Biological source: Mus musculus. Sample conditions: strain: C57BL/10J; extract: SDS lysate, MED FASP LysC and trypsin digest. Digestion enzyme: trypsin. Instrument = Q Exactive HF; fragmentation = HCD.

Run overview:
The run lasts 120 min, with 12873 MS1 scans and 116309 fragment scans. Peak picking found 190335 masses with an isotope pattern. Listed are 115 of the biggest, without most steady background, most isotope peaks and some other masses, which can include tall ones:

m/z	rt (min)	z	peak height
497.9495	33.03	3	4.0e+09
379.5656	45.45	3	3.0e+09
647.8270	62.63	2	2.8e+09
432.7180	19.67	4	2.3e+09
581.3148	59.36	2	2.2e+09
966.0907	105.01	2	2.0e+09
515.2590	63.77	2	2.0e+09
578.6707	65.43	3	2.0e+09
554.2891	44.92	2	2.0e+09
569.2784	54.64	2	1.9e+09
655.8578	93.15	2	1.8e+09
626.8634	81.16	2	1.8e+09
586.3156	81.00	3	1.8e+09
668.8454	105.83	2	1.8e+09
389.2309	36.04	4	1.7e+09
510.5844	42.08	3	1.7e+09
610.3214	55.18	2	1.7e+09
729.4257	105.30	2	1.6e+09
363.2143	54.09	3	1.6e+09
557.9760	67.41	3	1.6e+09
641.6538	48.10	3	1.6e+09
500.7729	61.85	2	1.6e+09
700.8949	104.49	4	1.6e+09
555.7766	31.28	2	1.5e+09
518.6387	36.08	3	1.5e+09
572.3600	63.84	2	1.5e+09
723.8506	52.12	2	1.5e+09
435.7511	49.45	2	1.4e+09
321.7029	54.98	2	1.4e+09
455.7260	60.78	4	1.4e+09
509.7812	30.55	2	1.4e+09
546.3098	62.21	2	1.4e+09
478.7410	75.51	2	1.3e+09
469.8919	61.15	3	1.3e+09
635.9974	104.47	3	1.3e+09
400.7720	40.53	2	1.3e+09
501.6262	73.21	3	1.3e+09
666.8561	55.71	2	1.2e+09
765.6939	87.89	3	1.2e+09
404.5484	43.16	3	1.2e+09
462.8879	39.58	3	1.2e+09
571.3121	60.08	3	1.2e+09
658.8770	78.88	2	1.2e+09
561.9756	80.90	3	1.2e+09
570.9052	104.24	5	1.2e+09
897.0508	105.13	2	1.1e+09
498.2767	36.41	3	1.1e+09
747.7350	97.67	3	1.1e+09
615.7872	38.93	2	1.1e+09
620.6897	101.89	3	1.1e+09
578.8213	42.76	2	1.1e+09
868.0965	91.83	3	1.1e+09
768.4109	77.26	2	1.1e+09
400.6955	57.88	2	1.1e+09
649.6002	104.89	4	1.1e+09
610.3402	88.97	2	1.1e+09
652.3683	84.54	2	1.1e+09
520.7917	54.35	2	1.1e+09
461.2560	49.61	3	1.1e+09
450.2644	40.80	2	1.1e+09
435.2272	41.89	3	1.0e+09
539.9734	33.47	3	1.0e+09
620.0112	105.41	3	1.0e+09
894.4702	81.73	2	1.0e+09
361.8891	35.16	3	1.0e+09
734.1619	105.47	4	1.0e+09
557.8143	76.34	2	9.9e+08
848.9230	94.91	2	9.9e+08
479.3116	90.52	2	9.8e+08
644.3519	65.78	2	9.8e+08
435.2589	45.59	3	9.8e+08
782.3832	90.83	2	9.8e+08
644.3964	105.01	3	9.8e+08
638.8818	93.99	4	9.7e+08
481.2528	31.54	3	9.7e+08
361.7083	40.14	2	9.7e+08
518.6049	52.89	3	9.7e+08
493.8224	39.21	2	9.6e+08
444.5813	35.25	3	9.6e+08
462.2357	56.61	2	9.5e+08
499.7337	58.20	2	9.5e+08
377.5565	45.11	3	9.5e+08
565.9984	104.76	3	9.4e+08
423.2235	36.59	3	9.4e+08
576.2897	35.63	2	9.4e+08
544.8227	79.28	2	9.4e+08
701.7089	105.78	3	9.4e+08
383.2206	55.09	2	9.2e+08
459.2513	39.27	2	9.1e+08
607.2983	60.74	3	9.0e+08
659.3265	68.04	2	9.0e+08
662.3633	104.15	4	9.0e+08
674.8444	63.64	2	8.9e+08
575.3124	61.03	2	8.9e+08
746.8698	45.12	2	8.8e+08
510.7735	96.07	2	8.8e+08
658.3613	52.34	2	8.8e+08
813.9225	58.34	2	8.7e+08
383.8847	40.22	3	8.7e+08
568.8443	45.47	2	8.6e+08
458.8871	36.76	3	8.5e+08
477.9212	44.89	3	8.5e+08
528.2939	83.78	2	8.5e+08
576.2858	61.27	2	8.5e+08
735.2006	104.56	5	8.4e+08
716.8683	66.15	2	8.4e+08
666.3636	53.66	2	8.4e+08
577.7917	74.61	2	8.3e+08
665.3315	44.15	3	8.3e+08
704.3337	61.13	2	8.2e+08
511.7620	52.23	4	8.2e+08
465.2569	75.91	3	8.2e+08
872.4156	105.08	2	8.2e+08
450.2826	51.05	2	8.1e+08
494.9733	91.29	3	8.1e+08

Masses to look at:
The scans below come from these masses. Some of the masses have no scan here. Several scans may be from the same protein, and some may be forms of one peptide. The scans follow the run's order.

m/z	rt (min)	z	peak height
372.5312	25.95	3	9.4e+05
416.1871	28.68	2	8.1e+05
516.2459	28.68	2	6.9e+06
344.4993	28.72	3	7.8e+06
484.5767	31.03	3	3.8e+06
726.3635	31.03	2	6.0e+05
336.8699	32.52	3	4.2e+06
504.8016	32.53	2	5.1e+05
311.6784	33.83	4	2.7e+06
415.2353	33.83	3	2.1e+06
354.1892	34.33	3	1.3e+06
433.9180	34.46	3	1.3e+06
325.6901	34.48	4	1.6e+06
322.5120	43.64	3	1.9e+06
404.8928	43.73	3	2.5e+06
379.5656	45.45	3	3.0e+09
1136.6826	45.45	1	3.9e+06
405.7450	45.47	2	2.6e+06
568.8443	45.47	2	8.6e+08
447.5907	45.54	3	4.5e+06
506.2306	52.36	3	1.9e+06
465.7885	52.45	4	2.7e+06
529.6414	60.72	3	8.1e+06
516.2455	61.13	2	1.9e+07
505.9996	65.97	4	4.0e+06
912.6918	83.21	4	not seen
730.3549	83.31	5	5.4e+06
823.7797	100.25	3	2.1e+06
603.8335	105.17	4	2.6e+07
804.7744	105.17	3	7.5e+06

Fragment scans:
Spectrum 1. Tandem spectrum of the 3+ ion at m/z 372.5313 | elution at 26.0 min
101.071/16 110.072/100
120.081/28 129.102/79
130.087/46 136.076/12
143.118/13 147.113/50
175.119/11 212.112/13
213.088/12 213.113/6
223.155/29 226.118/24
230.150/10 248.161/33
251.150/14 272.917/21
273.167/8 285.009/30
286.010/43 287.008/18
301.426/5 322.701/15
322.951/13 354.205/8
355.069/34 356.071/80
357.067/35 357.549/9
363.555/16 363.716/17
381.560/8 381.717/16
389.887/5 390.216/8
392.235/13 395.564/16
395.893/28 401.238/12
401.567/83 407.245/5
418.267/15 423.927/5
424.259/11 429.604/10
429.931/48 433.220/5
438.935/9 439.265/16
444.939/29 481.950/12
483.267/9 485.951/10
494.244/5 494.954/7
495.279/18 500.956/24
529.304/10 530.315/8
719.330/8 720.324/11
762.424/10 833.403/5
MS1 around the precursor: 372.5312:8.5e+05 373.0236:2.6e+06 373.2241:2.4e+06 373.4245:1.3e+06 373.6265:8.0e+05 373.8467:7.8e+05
Leading candidate: HICPFRTNK (confidence 0.90)
From: Carboxypeptidase M (Cpm, Q80V42)
Annotated peaks:
110.072: immonium H
120.081: immonium F
129.102: y1-H2O
130.087: y1-NH3
147.113: y1
223.155: a2
251.150: b2
381.717: y6^2
433.220: y7^2
762.424: y6

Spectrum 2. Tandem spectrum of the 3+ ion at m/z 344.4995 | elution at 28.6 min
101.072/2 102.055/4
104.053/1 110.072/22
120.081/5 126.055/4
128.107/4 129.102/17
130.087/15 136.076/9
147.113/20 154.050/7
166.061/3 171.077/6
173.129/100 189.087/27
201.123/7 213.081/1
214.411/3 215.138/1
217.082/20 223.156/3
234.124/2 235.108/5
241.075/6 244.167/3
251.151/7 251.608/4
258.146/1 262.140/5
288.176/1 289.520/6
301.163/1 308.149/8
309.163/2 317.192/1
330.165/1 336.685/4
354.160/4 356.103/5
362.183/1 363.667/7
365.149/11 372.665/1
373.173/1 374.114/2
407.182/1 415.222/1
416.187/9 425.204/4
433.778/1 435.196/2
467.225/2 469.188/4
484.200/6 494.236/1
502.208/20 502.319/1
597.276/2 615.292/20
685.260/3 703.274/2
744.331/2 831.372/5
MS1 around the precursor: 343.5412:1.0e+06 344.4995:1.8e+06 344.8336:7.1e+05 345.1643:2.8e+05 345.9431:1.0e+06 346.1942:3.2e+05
Leading candidate: SLSELHCDK (confidence 0.99)
From: Hemoglobin subunit beta-1 (Hbb-b1, P02088) (or a close relative)
Annotated peaks:
102.055: immonium E
110.072: immonium H
129.102: y1-H2O
130.087: y1-NH3
147.113: y1
173.129: a2
189.087: internal-SE-CO
201.123: b2
213.081: internal-HC-CO
217.082: internal-SE
223.156: internal-LH-CO
241.075: internal-HC
251.151: internal-LH
251.608: y4^2
262.140: y2
308.149: y5^2
330.165: internal-LSE
354.160: internal-LHC
356.103: internal-HCD
363.667: y6-H2O^2
365.149: y3
372.665: y6^2
407.182: y7-H2O^2
416.187: y7^2
467.225: internal-SELH
469.188: internal-LHCD
484.200: y4-H2O
502.208: y4
597.276: y5-H2O
615.292: y5
744.331: y6
831.372: y7

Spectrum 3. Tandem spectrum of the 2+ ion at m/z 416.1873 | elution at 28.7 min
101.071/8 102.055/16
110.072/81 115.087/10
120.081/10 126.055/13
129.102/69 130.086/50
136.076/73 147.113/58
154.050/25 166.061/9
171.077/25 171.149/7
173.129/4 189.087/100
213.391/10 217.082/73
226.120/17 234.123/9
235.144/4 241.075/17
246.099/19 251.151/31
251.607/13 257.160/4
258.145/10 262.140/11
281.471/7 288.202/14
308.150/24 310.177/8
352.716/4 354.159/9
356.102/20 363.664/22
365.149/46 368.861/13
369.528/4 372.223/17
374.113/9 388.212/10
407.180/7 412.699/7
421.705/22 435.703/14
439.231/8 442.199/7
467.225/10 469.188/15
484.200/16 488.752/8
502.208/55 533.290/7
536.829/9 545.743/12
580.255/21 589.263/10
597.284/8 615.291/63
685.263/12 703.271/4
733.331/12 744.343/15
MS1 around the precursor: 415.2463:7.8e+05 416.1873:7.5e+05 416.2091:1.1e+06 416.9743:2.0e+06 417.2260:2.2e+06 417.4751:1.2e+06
Against scan 2, the neutral mass is about 200.12 Da lighter. The peaks in common include that scan's y1, y2, y3, y4, y4^2, y5 and y5^2.
Leading candidate: SELHCDK (confidence 0.99)
From: Hemoglobin subunit beta-1 (Hbb-b1, P02088) (or a close relative)
Annotated peaks:
102.055: immonium E
110.072: immonium H
129.102: y1-H2O
130.086: y1-NH3
147.113: y1
189.087: a2
217.082: b2
241.075: internal-HC
251.151: internal-LH
251.607: y4^2
262.140: y2
308.150: y5^2
354.159: internal-LHC
356.102: internal-HCD
363.664: y6-H2O^2
365.149: y3
407.180: p-H2O^2
439.231: a4
467.225: b4
469.188: internal-LHCD
484.200: y4-H2O
502.208: y4
597.284: y5-H2O
615.291: y5
685.263: b6

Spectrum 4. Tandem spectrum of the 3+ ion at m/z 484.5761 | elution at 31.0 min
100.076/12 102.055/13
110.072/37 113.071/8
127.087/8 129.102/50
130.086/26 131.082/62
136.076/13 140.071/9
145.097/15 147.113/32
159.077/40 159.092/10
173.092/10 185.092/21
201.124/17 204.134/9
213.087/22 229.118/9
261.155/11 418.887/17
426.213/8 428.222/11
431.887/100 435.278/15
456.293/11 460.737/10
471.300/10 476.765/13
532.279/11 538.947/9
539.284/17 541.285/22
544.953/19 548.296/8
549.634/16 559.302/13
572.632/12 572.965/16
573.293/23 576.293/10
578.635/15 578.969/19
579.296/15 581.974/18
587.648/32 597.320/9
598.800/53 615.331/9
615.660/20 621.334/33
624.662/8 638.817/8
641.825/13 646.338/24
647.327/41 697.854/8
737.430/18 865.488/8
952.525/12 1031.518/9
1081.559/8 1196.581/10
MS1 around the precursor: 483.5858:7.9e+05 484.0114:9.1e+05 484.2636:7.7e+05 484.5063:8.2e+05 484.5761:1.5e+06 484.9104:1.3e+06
Leading candidate: ASPDESQTLRYGK (confidence 0.99)
From: Disks large-associated protein 1 (Dlgap1, Q9D415)
Annotated peaks:
102.055: immonium E
129.102: y1-H2O
130.086: y1-NH3
131.082: a2
136.076: immonium Y
147.113: y1
159.077: b2
204.134: y2
431.887: y11^3
476.765: y8^2
532.279: y9-H2O^2
541.285: y9^2
598.800: y10^2
638.817: y11-NH3^2
647.327: y11^2
737.430: y6
865.488: y7
952.525: y8
1081.559: y9
1196.581: y10

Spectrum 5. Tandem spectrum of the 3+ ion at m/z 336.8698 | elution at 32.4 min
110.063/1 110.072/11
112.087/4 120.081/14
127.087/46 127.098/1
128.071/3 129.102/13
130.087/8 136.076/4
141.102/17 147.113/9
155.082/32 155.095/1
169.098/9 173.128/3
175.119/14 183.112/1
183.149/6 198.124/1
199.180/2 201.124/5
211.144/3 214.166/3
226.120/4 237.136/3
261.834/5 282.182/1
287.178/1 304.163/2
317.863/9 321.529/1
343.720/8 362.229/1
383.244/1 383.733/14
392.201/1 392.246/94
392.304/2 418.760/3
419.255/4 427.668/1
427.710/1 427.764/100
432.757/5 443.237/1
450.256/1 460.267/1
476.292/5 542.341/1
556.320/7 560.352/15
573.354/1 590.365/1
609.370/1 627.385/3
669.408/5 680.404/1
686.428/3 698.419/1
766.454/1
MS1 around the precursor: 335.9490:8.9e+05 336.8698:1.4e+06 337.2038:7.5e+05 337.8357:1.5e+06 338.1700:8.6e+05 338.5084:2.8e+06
Leading candidate: GPAPLIRER (confidence 0.99)
From: Disks large-associated protein 1 (Dlgap1, Q9D415)
Annotated peaks:
112.087: immonium R-NH3
127.087: a2
141.102: internal-PA-CO
155.082: b2
169.098: internal-PA
175.119: y1
183.149: internal-PL-CO
198.124: a3
211.144: internal-PL
226.120: b3
261.834: y6^3
282.182: internal-APL
287.178: y4^2
304.163: y2
317.863: y8^3
343.720: y5^2
383.244: y6-H2O^2
383.733: y6-NH3^2
392.246: y6^2
418.760: y7-H2O^2
419.255: y7-NH3^2
427.764: y7^2
443.237: y3-NH3
460.267: y3
476.292: y8^2
556.320: y4-NH3
573.354: y4
609.370: internal-PLIRE
669.408: y5-NH3
686.428: y5
766.454: y6-NH3

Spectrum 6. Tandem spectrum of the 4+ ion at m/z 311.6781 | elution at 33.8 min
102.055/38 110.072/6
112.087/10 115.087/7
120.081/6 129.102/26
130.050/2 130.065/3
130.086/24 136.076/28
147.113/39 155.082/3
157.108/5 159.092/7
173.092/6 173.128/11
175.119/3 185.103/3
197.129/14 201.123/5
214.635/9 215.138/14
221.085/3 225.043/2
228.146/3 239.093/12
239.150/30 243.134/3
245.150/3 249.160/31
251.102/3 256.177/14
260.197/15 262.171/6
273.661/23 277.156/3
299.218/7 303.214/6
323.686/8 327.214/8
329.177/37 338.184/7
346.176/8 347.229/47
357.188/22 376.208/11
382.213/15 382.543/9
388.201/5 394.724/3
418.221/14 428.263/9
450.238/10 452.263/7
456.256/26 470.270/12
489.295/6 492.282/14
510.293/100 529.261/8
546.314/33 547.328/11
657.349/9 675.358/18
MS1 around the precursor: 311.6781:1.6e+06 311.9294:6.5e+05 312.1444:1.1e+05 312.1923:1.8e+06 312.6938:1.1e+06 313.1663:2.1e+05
Leading candidate: VRAELEGWRK (confidence 0.99)
From: Sarcolemmal membrane-associated protein (Slmap, Q3URD3)
Annotated peaks:
102.055: immonium E
112.087: immonium R-NH3
129.102: y1-H2O
130.086: y1-NH3
147.113: y1
159.092: immonium W
239.150: b2-NH3
245.150: y3^2
256.177: b2
273.661: y4^2
299.218: a3
303.214: y2
327.214: b3
329.177: y5-H2O^2
338.184: y5^2
357.188: internal-RAE
382.213: y9^3
394.724: y6^2
428.263: a4
450.238: y7-H2O^2
456.256: b4
470.270: internal-RAEL
489.295: y3
546.314: y4
657.349: y5-H2O
675.358: y5

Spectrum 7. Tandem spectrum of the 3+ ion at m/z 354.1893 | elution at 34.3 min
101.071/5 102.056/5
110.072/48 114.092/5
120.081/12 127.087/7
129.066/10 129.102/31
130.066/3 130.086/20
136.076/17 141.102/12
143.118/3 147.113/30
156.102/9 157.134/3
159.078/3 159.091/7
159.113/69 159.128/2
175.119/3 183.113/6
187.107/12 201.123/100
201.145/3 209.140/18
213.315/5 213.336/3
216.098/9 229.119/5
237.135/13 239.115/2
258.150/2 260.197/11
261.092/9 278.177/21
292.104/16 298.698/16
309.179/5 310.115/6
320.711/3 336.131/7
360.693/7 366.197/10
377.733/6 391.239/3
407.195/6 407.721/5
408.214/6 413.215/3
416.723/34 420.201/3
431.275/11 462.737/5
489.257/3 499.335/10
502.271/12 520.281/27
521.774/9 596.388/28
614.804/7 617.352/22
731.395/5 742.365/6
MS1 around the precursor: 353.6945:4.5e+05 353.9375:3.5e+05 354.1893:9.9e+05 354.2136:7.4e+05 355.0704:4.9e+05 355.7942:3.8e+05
Leading candidate: DITNWQRK (confidence 0.99)
From: Pre-mRNA-processing factor 6 (Prpf6, Q91YR7)
Annotated peaks:
101.071: immonium Q
129.102: y1-H2O
130.086: y1-NH3
147.113: y1
159.091: immonium W
201.123: a2
229.119: b2
309.179: y4^2
366.197: y5^2
407.721: y6-H2O^2
408.214: y6-NH3^2
416.723: y6^2
431.275: y3
617.352: y4
731.395: y5

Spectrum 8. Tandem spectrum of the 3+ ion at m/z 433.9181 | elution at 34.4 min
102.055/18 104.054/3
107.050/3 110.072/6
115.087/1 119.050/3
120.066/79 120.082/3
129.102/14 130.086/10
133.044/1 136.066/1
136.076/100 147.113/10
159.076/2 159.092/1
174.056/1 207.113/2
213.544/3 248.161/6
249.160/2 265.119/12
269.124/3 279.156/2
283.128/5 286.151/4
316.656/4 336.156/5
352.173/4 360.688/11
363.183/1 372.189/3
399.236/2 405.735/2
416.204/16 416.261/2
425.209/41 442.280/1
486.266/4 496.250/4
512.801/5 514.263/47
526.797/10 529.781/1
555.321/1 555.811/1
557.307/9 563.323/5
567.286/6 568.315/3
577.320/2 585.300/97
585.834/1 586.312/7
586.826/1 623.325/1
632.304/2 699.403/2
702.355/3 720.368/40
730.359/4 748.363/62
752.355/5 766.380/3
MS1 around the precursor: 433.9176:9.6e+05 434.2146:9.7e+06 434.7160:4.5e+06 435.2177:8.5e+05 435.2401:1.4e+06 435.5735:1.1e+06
Leading candidate: TRLDAPRLETK (confidence 0.90)
From: RNA demethylase ALKBH5 (Alkbh5, Q3TSG4)
Annotated peaks:
102.055: immonium E
129.102: y1-H2O
130.086: y1-NH3
147.113: y1
248.161: y2
279.156: b5^2
405.735: b7^2
486.266: b4
526.797: b9^2
557.307: b5
568.315: b10-H2O^2
577.320: b10^2

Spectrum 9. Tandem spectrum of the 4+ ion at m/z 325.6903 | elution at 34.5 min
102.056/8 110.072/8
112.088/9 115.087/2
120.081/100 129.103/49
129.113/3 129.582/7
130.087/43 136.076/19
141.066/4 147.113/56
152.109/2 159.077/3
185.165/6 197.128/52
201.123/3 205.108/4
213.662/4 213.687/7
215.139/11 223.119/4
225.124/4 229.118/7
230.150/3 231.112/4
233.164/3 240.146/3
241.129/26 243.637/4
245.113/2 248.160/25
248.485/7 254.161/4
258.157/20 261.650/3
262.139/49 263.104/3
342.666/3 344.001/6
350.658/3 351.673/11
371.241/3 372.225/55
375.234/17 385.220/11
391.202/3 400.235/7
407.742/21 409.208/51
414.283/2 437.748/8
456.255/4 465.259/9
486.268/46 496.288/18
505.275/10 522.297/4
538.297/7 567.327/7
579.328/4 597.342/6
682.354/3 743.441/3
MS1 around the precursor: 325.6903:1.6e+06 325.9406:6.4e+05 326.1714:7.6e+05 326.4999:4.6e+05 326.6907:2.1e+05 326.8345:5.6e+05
Same neutral mass as scan 8, at another charge and at about the same time. Shared peaks include that scan's b4, y1 and y2.
Leading candidate: TRLDAPRLETK (confidence 0.99)
From: RNA demethylase ALKBH5 (Alkbh5, Q3TSG4)
Annotated peaks:
102.056: immonium E
112.088: immonium R-NH3
129.103: y1-H2O
129.113: immonium R
129.582: b2^2
130.087: y1-NH3
147.113: y1
230.150: y2-H2O
240.146: b2-H2O
241.129: b2-NH3
243.637: b4^2
248.160: y2
248.485: y6^3
258.157: b2
371.241: b3
372.225: y6^2
385.220: b10^3
400.235: y10^3
407.742: y7^2
456.255: y8-H2O^2
465.259: y8^2
486.268: b4
496.288: internal-PRLE
743.441: y6

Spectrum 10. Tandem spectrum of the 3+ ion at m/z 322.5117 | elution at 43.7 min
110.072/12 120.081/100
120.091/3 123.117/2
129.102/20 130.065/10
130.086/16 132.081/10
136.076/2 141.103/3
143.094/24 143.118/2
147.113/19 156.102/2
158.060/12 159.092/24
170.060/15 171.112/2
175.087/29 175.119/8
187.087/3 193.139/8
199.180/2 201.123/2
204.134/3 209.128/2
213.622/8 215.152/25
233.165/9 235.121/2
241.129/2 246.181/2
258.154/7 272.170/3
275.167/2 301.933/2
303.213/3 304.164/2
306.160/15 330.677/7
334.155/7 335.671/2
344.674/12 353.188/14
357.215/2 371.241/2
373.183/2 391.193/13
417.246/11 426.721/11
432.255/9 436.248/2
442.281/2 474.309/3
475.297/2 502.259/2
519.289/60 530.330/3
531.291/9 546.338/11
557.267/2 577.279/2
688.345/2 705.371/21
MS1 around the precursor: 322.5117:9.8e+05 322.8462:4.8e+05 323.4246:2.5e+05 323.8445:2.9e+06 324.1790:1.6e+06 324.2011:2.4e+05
Leading candidate: LFWSERK (confidence 0.99)
From: Pre-mRNA-processing factor 6 (Prpf6, Q91YR7)
Annotated peaks:
120.081: immonium F
129.102: y1-H2O
130.086: y1-NH3
147.113: y1
159.092: immonium W
233.165: a2
303.213: y2
306.160: internal-FW-CO
334.155: internal-FW
344.674: y5-NH3^2
353.188: y5^2
373.183: internal-SER
426.721: y6^2
432.255: y3
502.259: y4-NH3
519.289: y4
688.345: y5-NH3
705.371: y5

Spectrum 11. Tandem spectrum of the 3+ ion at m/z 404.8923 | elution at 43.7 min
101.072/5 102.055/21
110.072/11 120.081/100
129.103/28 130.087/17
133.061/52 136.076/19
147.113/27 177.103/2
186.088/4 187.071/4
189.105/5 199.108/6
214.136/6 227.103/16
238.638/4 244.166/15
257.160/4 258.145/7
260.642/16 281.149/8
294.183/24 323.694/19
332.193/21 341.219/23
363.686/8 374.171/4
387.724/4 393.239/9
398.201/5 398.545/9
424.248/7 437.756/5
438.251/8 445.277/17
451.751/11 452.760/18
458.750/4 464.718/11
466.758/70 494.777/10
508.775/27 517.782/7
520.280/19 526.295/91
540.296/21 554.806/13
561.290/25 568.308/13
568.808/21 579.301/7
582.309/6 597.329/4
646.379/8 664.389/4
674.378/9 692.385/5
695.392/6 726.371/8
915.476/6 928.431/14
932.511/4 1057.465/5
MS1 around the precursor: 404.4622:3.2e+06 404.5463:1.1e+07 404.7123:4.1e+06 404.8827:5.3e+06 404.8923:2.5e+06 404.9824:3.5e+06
Leading candidate: EHRVGIPEFK selected as M+1 (confidence 0.75)
From: Carboxypeptidase M (Cpm, Q80V42), if the peptide is right
Annotated peaks:
102.055: a1
110.072: immonium H
120.081: immonium F
129.103: y1-H2O
130.087: y1-NH3
147.113: y1
260.642: y4^2
281.149: b5-H2O^2
294.183: y2
374.171: internal-PEF
393.239: internal-HRV
520.280: y4
561.290: b5-H2O
579.301: b5
664.389: a6
674.378: b6-H2O
692.385: b6

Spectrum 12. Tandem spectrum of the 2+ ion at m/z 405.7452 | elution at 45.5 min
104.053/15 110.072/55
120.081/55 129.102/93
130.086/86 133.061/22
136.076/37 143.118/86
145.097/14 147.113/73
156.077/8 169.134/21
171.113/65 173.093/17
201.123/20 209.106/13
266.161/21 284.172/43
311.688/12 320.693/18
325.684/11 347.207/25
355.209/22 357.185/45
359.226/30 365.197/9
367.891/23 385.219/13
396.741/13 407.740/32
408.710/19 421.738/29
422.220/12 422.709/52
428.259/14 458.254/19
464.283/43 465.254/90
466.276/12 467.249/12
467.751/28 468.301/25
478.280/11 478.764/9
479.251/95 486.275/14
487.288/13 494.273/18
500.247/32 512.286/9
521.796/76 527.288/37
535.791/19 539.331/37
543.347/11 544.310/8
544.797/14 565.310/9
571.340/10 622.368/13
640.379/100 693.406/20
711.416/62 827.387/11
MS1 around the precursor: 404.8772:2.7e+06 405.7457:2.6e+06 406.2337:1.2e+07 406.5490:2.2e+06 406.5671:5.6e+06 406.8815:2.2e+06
Leading candidate: VATALAHK (confidence 0.99)
From: Hemoglobin subunit beta-1 (Hbb-b1, P02088) (or a close relative)
Annotated peaks:
110.072: immonium H
129.102: y1-H2O
130.086: y1-NH3
143.118: a2
147.113: y1
171.113: b2
266.161: y2-H2O
284.172: y2
311.688: y6-H2O^2
320.693: y6^2
347.207: y7-H2O^2
355.209: y3
396.741: p-H2O^2
539.331: y5
622.368: y6-H2O
640.379: y6
693.406: y7-H2O
711.416: y7

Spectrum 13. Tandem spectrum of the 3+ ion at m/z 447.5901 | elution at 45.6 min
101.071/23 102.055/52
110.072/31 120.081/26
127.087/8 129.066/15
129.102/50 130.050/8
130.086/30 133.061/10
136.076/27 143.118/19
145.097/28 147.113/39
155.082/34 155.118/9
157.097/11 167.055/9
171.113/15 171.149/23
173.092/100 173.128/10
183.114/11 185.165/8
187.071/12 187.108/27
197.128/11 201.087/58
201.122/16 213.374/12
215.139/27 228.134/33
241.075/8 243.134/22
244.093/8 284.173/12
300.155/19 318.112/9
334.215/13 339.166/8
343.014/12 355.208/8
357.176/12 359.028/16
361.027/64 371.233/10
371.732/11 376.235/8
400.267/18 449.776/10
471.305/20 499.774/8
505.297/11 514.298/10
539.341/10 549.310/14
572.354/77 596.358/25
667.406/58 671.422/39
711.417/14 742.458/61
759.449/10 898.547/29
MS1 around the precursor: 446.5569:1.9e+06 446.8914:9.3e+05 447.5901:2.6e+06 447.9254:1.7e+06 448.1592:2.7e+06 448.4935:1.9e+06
Leading candidate: AELEGVAVTAPRK (confidence 0.99)
From: Coiled-coil domain-containing protein 9 (Ccdc9, Q8VC31)
Annotated peaks:
102.055: immonium E
129.102: y1-H2O
130.086: y1-NH3
147.113: y1
173.092: a2
201.087: b2
228.134: internal-GVA
300.155: internal-LEG
357.176: internal-EGVA
371.732: y7^2
400.267: y3
449.776: y9^2
471.305: y4
505.297: y10-H2O^2
514.298: y10^2
572.354: y5
671.422: y6
742.458: y7
898.547: y9

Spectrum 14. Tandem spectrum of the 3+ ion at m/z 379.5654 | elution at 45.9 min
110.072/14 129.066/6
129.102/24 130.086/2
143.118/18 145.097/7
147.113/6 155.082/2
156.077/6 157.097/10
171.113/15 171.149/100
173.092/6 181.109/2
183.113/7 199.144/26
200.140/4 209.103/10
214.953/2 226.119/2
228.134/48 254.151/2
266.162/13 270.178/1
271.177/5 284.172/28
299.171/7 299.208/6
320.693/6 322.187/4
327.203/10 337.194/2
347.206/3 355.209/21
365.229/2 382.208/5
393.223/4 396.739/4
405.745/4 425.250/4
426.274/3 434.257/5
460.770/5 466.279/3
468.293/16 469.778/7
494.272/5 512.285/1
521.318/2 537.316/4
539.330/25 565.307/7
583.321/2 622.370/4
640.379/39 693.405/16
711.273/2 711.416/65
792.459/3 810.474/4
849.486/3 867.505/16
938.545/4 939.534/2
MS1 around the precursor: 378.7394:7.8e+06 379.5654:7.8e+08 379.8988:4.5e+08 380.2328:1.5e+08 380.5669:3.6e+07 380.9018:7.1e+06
Relative to scan 12, the neutral mass is about 326.20 Da heavier. The two peak together, so the shorter may have broken off the longer in the ion source. The peaks in common include scan 12's y1, y2, y3, y5, y6, y6^2 and y7.
Leading candidate: VVAGVATALAHK (confidence 0.99)
From: Hemoglobin subunit beta-1 (Hbb-b1, P02088) (or a close relative)
Annotated peaks:
110.072: immonium H
129.066: internal-AG
129.102: y1-H2O
130.086: y1-NH3
143.118: internal-VA-CO
145.097: internal-AT-CO
147.113: y1
155.082: internal-AT-H2O
157.097: internal-GV
171.113: internal-VA
171.149: a2
173.092: internal-AT
181.109: internal-AH-CO
199.144: b2
209.103: internal-AH
228.134: internal-VAG
266.162: y2-H2O
270.178: b3
284.172: y2
299.171: internal-AGVA
299.208: a4
320.693: y6^2
322.187: internal-LAH
327.203: b4
347.206: y7-H2O^2
355.209: y3
393.223: internal-ALAH
396.739: y8-H2O^2
405.745: y8^2
425.250: y9-H2O^2
426.274: b5
434.257: y9^2
460.770: y10-H2O^2
468.293: y4
469.778: y10^2
539.330: y5
622.370: y6-H2O
640.379: y6
693.405: y7-H2O
711.416: y7
849.486: y9-H2O
867.505: y9
938.545: y10

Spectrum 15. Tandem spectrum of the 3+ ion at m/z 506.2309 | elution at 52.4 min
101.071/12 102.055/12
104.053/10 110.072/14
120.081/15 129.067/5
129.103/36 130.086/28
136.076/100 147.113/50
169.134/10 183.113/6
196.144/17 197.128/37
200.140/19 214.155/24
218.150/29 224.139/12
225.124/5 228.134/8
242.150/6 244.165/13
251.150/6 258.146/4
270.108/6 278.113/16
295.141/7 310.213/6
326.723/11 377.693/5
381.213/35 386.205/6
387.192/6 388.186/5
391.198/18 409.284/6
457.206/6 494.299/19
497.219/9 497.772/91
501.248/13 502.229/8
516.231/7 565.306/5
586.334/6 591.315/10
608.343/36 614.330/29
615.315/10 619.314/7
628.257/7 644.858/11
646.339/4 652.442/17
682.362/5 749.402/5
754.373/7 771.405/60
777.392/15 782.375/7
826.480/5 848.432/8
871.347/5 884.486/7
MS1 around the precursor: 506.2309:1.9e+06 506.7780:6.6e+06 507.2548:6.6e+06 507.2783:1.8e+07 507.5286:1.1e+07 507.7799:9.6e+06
Leading candidate: LHMDMENLQEEK (confidence 0.90)
From: Sarcolemmal membrane-associated protein (Slmap, Q3URD3)
Annotated peaks:
101.071: immonium Q
102.055: immonium E
104.053: immonium M
110.072: immonium H
129.103: y1-H2O
130.086: y1-NH3
147.113: y1
251.150: b2
258.146: y2-H2O
387.192: y3-H2O
497.219: b4
502.229: y8-NH3^2
516.231: y4-NH3
628.257: b5
646.339: y5
871.347: b7

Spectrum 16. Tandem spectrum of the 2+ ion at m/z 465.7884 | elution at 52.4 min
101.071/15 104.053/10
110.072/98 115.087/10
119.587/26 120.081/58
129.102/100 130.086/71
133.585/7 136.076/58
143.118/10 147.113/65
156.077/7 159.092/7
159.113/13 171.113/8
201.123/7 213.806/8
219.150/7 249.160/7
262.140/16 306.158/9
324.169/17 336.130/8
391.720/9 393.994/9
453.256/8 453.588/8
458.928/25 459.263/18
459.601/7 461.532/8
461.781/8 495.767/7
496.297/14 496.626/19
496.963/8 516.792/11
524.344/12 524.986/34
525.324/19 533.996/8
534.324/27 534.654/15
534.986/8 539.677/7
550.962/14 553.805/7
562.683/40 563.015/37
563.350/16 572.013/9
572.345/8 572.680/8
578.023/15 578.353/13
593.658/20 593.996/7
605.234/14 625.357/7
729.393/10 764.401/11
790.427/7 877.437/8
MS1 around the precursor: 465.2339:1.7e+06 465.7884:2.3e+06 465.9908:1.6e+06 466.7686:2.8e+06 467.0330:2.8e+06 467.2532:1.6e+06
Leading candidate: no reliable match

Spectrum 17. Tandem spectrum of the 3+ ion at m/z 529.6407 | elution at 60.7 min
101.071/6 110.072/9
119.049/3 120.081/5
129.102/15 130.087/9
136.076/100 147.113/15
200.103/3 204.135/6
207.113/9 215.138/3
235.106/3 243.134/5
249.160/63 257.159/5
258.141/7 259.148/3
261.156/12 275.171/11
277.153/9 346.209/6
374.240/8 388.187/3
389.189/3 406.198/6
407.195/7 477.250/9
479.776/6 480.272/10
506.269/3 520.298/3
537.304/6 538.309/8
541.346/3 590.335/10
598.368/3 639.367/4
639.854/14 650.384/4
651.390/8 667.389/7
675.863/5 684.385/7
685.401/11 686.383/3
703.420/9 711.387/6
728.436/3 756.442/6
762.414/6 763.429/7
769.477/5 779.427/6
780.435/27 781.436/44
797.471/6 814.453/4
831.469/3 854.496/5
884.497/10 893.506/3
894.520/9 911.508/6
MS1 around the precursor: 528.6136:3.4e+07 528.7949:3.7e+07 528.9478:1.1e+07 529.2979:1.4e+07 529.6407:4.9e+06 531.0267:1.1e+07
Leading candidate: IRTAVGSAQLLMAQK (confidence 0.99)
From: Disks large-associated protein 1 (Dlgap1, Q9D415)
Annotated peaks:
101.071: immonium Q
129.102: y1-H2O
130.087: y1-NH3
147.113: y1
257.159: y2-H2O
275.171: y2
346.209: y3
477.250: y4
541.346: b5
590.335: y5
598.368: b6
667.389: b7-H2O
685.401: b7
703.420: y6
756.442: b8
814.453: y7-NH3
831.469: y7
884.497: b9
Probable second peptide in the scan: YIEIYVQK [z=2] - b2 277.153, y3 374.240, b3 406.198, y4 537.304, y5 650.384, y6 779.427

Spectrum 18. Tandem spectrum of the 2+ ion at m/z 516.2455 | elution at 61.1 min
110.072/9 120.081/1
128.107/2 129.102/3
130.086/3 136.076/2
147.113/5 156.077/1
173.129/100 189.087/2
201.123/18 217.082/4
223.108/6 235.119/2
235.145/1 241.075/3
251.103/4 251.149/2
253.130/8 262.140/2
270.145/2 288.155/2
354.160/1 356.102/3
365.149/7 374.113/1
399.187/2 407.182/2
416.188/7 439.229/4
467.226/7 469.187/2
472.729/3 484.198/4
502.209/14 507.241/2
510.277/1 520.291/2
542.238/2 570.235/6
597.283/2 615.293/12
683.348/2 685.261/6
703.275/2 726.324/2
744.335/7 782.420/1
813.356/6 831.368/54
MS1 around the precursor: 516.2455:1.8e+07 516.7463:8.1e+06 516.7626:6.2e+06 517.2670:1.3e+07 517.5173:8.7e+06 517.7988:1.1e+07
Same neutral mass as scan 2, in a different charge state, but 33 min later. The peaks in common include that scan's y1, y2, y3, y4, y5, y6, y7 and y7^2.
Leading candidate: SLSELHCDK (confidence 0.99)
From: Hemoglobin subunit beta-1 (Hbb-b1, P02088) (or a close relative)
Annotated peaks:
110.072: immonium H
129.102: y1-H2O
130.086: y1-NH3
147.113: y1
173.129: a2
189.087: internal-SE-CO
201.123: b2
217.082: internal-SE
241.075: internal-HC
251.149: internal-LH
262.140: y2
270.145: b3-H2O
288.155: b3
354.160: internal-LHC
356.102: internal-HCD
365.149: y3
399.187: b4-H2O
407.182: y7-H2O^2
416.188: y7^2
467.226: internal-SELH
469.187: internal-LHCD
472.729: y8^2
484.198: y4-H2O
502.209: y4
507.241: p-H2O^2
597.283: y5-H2O
615.293: y5
726.324: y6-H2O
744.335: y6
813.356: y7-H2O
831.368: y7

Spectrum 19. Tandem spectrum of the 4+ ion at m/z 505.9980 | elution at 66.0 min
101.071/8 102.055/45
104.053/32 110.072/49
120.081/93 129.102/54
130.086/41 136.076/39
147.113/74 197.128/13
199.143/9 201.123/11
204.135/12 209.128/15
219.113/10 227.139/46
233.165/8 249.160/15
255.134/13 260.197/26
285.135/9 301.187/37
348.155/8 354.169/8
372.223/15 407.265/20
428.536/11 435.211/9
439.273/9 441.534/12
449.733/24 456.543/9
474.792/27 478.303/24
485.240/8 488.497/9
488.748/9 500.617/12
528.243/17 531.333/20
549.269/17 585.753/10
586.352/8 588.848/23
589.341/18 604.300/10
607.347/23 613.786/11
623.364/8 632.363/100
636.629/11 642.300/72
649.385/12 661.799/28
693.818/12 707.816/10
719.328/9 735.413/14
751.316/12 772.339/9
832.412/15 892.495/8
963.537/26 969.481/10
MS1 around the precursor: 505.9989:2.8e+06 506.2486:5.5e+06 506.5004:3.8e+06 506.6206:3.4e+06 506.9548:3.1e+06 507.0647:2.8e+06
Leading candidate: LDFRYHHQEGMEAFLK (confidence 0.99)
From: Carboxypeptidase M (Cpm, Q80V42)
Annotated peaks:
101.071: immonium Q
102.055: immonium E
104.053: immonium M
110.072: immonium H
120.081: immonium F
129.102: y1-H2O
130.086: y1-NH3
136.076: immonium Y
147.113: y1
201.123: a2
204.135: y3^2
219.113: internal-AF
260.197: y2
348.155: internal-EAF
407.265: y3
428.536: b10^3
478.303: y4
485.240: b7^2
549.269: b8^2
589.341: y5-H2O
604.300: internal-FRYH
607.347: y5
613.786: b9^2
636.629: y15^3
642.300: b10^2
707.816: b11^2
772.339: b12^2
832.412: b6
969.481: b7

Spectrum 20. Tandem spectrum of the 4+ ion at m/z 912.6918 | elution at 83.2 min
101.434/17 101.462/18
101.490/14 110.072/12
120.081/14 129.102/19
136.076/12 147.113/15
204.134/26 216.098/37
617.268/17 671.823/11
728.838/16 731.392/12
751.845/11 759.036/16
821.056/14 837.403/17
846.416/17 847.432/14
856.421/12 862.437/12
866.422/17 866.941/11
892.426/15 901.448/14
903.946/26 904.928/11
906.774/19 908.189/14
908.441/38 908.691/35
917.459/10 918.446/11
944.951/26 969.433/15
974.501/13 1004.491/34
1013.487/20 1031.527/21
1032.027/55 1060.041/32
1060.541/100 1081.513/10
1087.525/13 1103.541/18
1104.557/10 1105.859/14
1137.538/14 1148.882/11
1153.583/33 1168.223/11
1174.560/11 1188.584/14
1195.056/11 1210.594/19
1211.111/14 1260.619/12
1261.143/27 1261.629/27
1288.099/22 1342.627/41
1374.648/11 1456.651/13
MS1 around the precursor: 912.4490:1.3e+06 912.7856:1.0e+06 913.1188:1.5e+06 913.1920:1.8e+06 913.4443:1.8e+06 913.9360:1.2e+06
Leading candidate: SFRQPGTSLVDADTFHHQVRDDIFSSLEEEGK (confidence 0.90)
From: Emerin (Emd, O08579)
Annotated peaks:
110.072: immonium H
120.081: immonium F
129.102: y1-H2O
147.113: y1
204.134: y2
837.403: b22^3
908.189: p-H2O^4
908.441: p-NH3^4
908.691: p-NH3^4+i
944.951: y16^2
974.501: b9
1004.491: y17-H2O^2
1013.487: y17^2
1105.859: b29^3
1137.538: y19^2
1148.882: b30^3
1188.584: b11
1195.056: y20^2
1288.099: y22^2
1374.648: b13
Probable second peptide in the scan: SQTNWGPGESFRTALVSADGEEVAVK [z=3] - b2 216.098, b5 617.268, y7 731.392, y8 846.416, y9 917.459

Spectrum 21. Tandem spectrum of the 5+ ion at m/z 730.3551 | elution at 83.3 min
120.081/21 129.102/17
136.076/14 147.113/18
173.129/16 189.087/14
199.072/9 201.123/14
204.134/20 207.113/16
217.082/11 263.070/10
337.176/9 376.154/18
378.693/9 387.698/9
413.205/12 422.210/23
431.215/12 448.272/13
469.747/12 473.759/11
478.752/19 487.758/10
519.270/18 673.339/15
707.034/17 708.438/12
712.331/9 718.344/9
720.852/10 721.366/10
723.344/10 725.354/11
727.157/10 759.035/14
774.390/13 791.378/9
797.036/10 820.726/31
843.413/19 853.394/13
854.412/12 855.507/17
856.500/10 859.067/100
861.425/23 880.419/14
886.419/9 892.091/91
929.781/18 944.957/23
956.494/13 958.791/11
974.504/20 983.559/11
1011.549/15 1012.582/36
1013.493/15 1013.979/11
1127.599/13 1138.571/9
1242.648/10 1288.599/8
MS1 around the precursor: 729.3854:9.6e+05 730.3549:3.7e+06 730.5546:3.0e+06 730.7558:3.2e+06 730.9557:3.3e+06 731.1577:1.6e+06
The same neutral mass as scan 20, in a different charge state and at about the same time. The peaks in common include scan 20's b9, y1, y2, y16^2 and y17^2.
Leading candidate: SFRQPGTSLVDADTFHHQVRDDIFSSLEEEGK (confidence 0.90)
From: Emerin (Emd, O08579)
Annotated peaks:
120.081: immonium F
129.102: y1-H2O
147.113: y1
173.129: internal-SL-CO
189.087: internal-TS
199.072: internal-DT-H2O
201.123: internal-SL
204.134: y2
207.113: a2
217.082: internal-DT
337.176: b6^2
378.693: b7-H2O^2
387.698: b7^2
422.210: b8-H2O^2
431.215: b8^2
478.752: b9-H2O^2
487.758: b9^2
519.270: b4
673.339: b6
774.390: b7
791.378: y7
797.036: y20^3
820.726: y21^3
843.413: b8-H2O
859.067: y22^3
861.425: b8
880.419: b16^2
892.091: y23^3
929.781: y24^3
944.957: y16^2
956.494: b9-H2O
958.791: y25^3
974.504: b9
1013.493: y17^2
1138.571: y10

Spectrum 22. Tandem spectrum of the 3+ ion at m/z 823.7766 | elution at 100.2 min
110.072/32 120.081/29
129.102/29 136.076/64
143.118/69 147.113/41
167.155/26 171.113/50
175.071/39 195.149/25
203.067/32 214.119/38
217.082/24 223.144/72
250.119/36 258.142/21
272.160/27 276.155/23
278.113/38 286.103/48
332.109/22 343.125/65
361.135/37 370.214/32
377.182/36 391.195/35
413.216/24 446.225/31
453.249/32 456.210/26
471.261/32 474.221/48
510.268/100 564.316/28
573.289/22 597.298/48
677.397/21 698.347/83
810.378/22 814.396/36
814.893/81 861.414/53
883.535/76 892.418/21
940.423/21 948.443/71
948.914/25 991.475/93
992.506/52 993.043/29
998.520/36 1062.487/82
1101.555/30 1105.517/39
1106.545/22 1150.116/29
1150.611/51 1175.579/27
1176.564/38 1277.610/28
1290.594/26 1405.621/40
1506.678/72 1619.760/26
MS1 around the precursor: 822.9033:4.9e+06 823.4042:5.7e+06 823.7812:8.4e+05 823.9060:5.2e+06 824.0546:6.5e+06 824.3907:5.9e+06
Leading candidate: AVSEVSINRSLDSLDPAGLLTSPK (confidence 0.55)
From: Disks large-associated protein 1 (Dlgap1, Q9D415), if the peptide is right
Annotated peaks:
129.102: y1-H2O
143.118: a2
147.113: y1
171.113: b2
258.142: b3
573.289: b6
883.535: y9
1150.116: y22^2
1150.611: y22^2+i
Probable second peptide in the scan: DSTGLVNYLTDDLNSYTSPHEK [z=3] - b2 203.067, y2 276.155, b4 361.135, y3 413.216, b5 474.221, y4 510.268, y5 597.298, y6 698.347, y7 861.414, y8 948.443, y9 1062.487, y10 1175.579, y11 1290.594, y12 1405.621, y13 1506.678, y14 1619.760

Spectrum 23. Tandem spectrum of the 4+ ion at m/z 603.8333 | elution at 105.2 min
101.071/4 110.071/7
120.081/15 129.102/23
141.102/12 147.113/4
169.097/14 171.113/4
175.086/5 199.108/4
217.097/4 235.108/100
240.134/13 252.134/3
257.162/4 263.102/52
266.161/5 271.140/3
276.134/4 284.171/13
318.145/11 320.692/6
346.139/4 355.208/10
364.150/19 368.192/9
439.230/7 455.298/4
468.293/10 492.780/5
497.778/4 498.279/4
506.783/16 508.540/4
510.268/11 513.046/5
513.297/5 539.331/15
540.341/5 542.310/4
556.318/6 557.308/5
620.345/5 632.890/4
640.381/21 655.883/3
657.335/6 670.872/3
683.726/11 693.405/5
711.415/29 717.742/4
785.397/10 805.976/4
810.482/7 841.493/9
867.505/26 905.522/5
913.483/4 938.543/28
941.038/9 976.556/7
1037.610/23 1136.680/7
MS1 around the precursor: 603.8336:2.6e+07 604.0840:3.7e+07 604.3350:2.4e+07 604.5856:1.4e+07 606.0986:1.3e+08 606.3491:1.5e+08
Against scan 14, this peptide measures about 1275.63 Da heavier. Shared peaks include that scan's y3, y4, y5, y6, y6^2, y7, y9 and y10.
Leading candidate: DFTPAAQAAFQKVVAGVATALAHK (confidence 0.99)
From: Hemoglobin subunit beta-1 (Hbb-b1, P02088) (or a close relative)
Annotated peaks:
101.071: immonium Q
110.071: immonium H
120.081: immonium F
129.102: y1-H2O
141.102: internal-PA-CO
147.113: y1
169.097: internal-PA
171.113: internal-VA
199.108: internal-TP
235.108: a2
240.134: internal-PAA
257.162: internal-QK
263.102: b2
266.161: y2-H2O
271.140: internal-AAQ
276.134: internal-FQ
284.171: y2
320.692: y6^2
346.139: b3-H2O
355.208: y3
364.150: b3
368.192: internal-PAAQ
439.230: internal-PAAQA
455.298: internal-QKVV
468.293: y4
510.268: internal-PAAQAA
513.046: y21^4
513.297: y21^4+i
539.331: y5
632.890: y13^2
640.381: y6
683.726: y21^3
693.405: y7-H2O
711.415: y7
805.976: y16^2
810.482: y8
841.493: y17^2
867.505: y9
905.522: y18^2
938.543: y10
941.038: y19^2
976.556: y20^2
1037.610: y11
1136.680: y12

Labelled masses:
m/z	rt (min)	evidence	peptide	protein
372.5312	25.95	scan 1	HICPFRTNK	Cpm
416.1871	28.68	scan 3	SELHCDK	Hbb-b1 (or a close relative)
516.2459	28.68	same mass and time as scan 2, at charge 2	SLSELHCDK	Hbb-b1 (or a close relative)
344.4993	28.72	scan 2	SLSELHCDK	Hbb-b1 (or a close relative)
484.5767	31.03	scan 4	ASPDESQTLRYGK	Dlgap1
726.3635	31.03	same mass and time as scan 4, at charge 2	ASPDESQTLRYGK	Dlgap1
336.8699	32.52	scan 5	GPAPLIRER	Dlgap1
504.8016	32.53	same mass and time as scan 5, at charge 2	GPAPLIRER	Dlgap1
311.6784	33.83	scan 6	VRAELEGWRK	Slmap
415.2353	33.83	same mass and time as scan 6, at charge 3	VRAELEGWRK	Slmap
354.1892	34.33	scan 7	DITNWQRK	Prpf6
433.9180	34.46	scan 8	TRLDAPRLETK	Alkbh5
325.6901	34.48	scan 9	TRLDAPRLETK	Alkbh5
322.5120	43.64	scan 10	LFWSERK	Prpf6
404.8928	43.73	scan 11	EHRVGIPEFK selected as M+1 (uncertain)	Cpm, if the peptide is right
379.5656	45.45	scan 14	VVAGVATALAHK	Hbb-b1 (or a close relative)
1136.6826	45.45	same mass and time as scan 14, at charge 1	VVAGVATALAHK	Hbb-b1 (or a close relative)
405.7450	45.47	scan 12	VATALAHK	Hbb-b1 (or a close relative)
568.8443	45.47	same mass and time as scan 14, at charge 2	VVAGVATALAHK	Hbb-b1 (or a close relative)
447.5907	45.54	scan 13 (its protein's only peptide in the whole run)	AELEGVAVTAPRK	Ccdc9 (rests on one peptide)
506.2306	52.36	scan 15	LHMDMENLQEEK	Slmap
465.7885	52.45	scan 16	unknown	-
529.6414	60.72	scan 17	IRTAVGSAQLLMAQK	Dlgap1
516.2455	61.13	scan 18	SLSELHCDK	Hbb-b1 (or a close relative)
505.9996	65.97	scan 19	LDFRYHHQEGMEAFLK	Cpm
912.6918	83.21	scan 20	SFRQPGTSLVDADTFHHQVRDDIFSSLEEEGK	Emd
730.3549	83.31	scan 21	SFRQPGTSLVDADTFHHQVRDDIFSSLEEEGK	Emd
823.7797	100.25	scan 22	AVSEVSINRSLDSLDPAGLLTSPK (uncertain)	Dlgap1, if the peptide is right
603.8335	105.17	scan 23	DFTPAAQAAFQKVVAGVATALAHK	Hbb-b1 (or a close relative)
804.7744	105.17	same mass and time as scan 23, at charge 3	DFTPAAQAAFQKVVAGVATALAHK	Hbb-b1 (or a close relative)

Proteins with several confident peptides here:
- Scans 1 and 19: 2 peptides of Carboxypeptidase M (Cpm, Q80V42). These scans cover residues 18-33 and 339-347 of its 443 residues. Scan 11 may belong here too.
- Scans 2, 3, 12, 14, 18 and 23: 5 peptides of Hemoglobin subunit beta-1 (Hbb-b1, P02088). These scans cover residues 88-96 and 122-145 of its 147 residues. Each could also come from a close relative.
- Scans 4, 5 and 17: 3 peptides of Disks large-associated protein 1 (Dlgap1, Q9D415). These scans cover residues 168-180, 846-860 and 938-946 of its 992 residues. Scan 22 may belong here too.
- Scans 6 and 15: 2 peptides of Sarcolemmal membrane-associated protein (Slmap, Q3URD3). These scans cover residues 572-583 and 629-638 of its 845 residues.
- Scans 7 and 10: 2 peptides of Pre-mRNA-processing factor 6 (Prpf6, Q91YR7). These scans cover residues 850-856 and 918-925 of its 941 residues.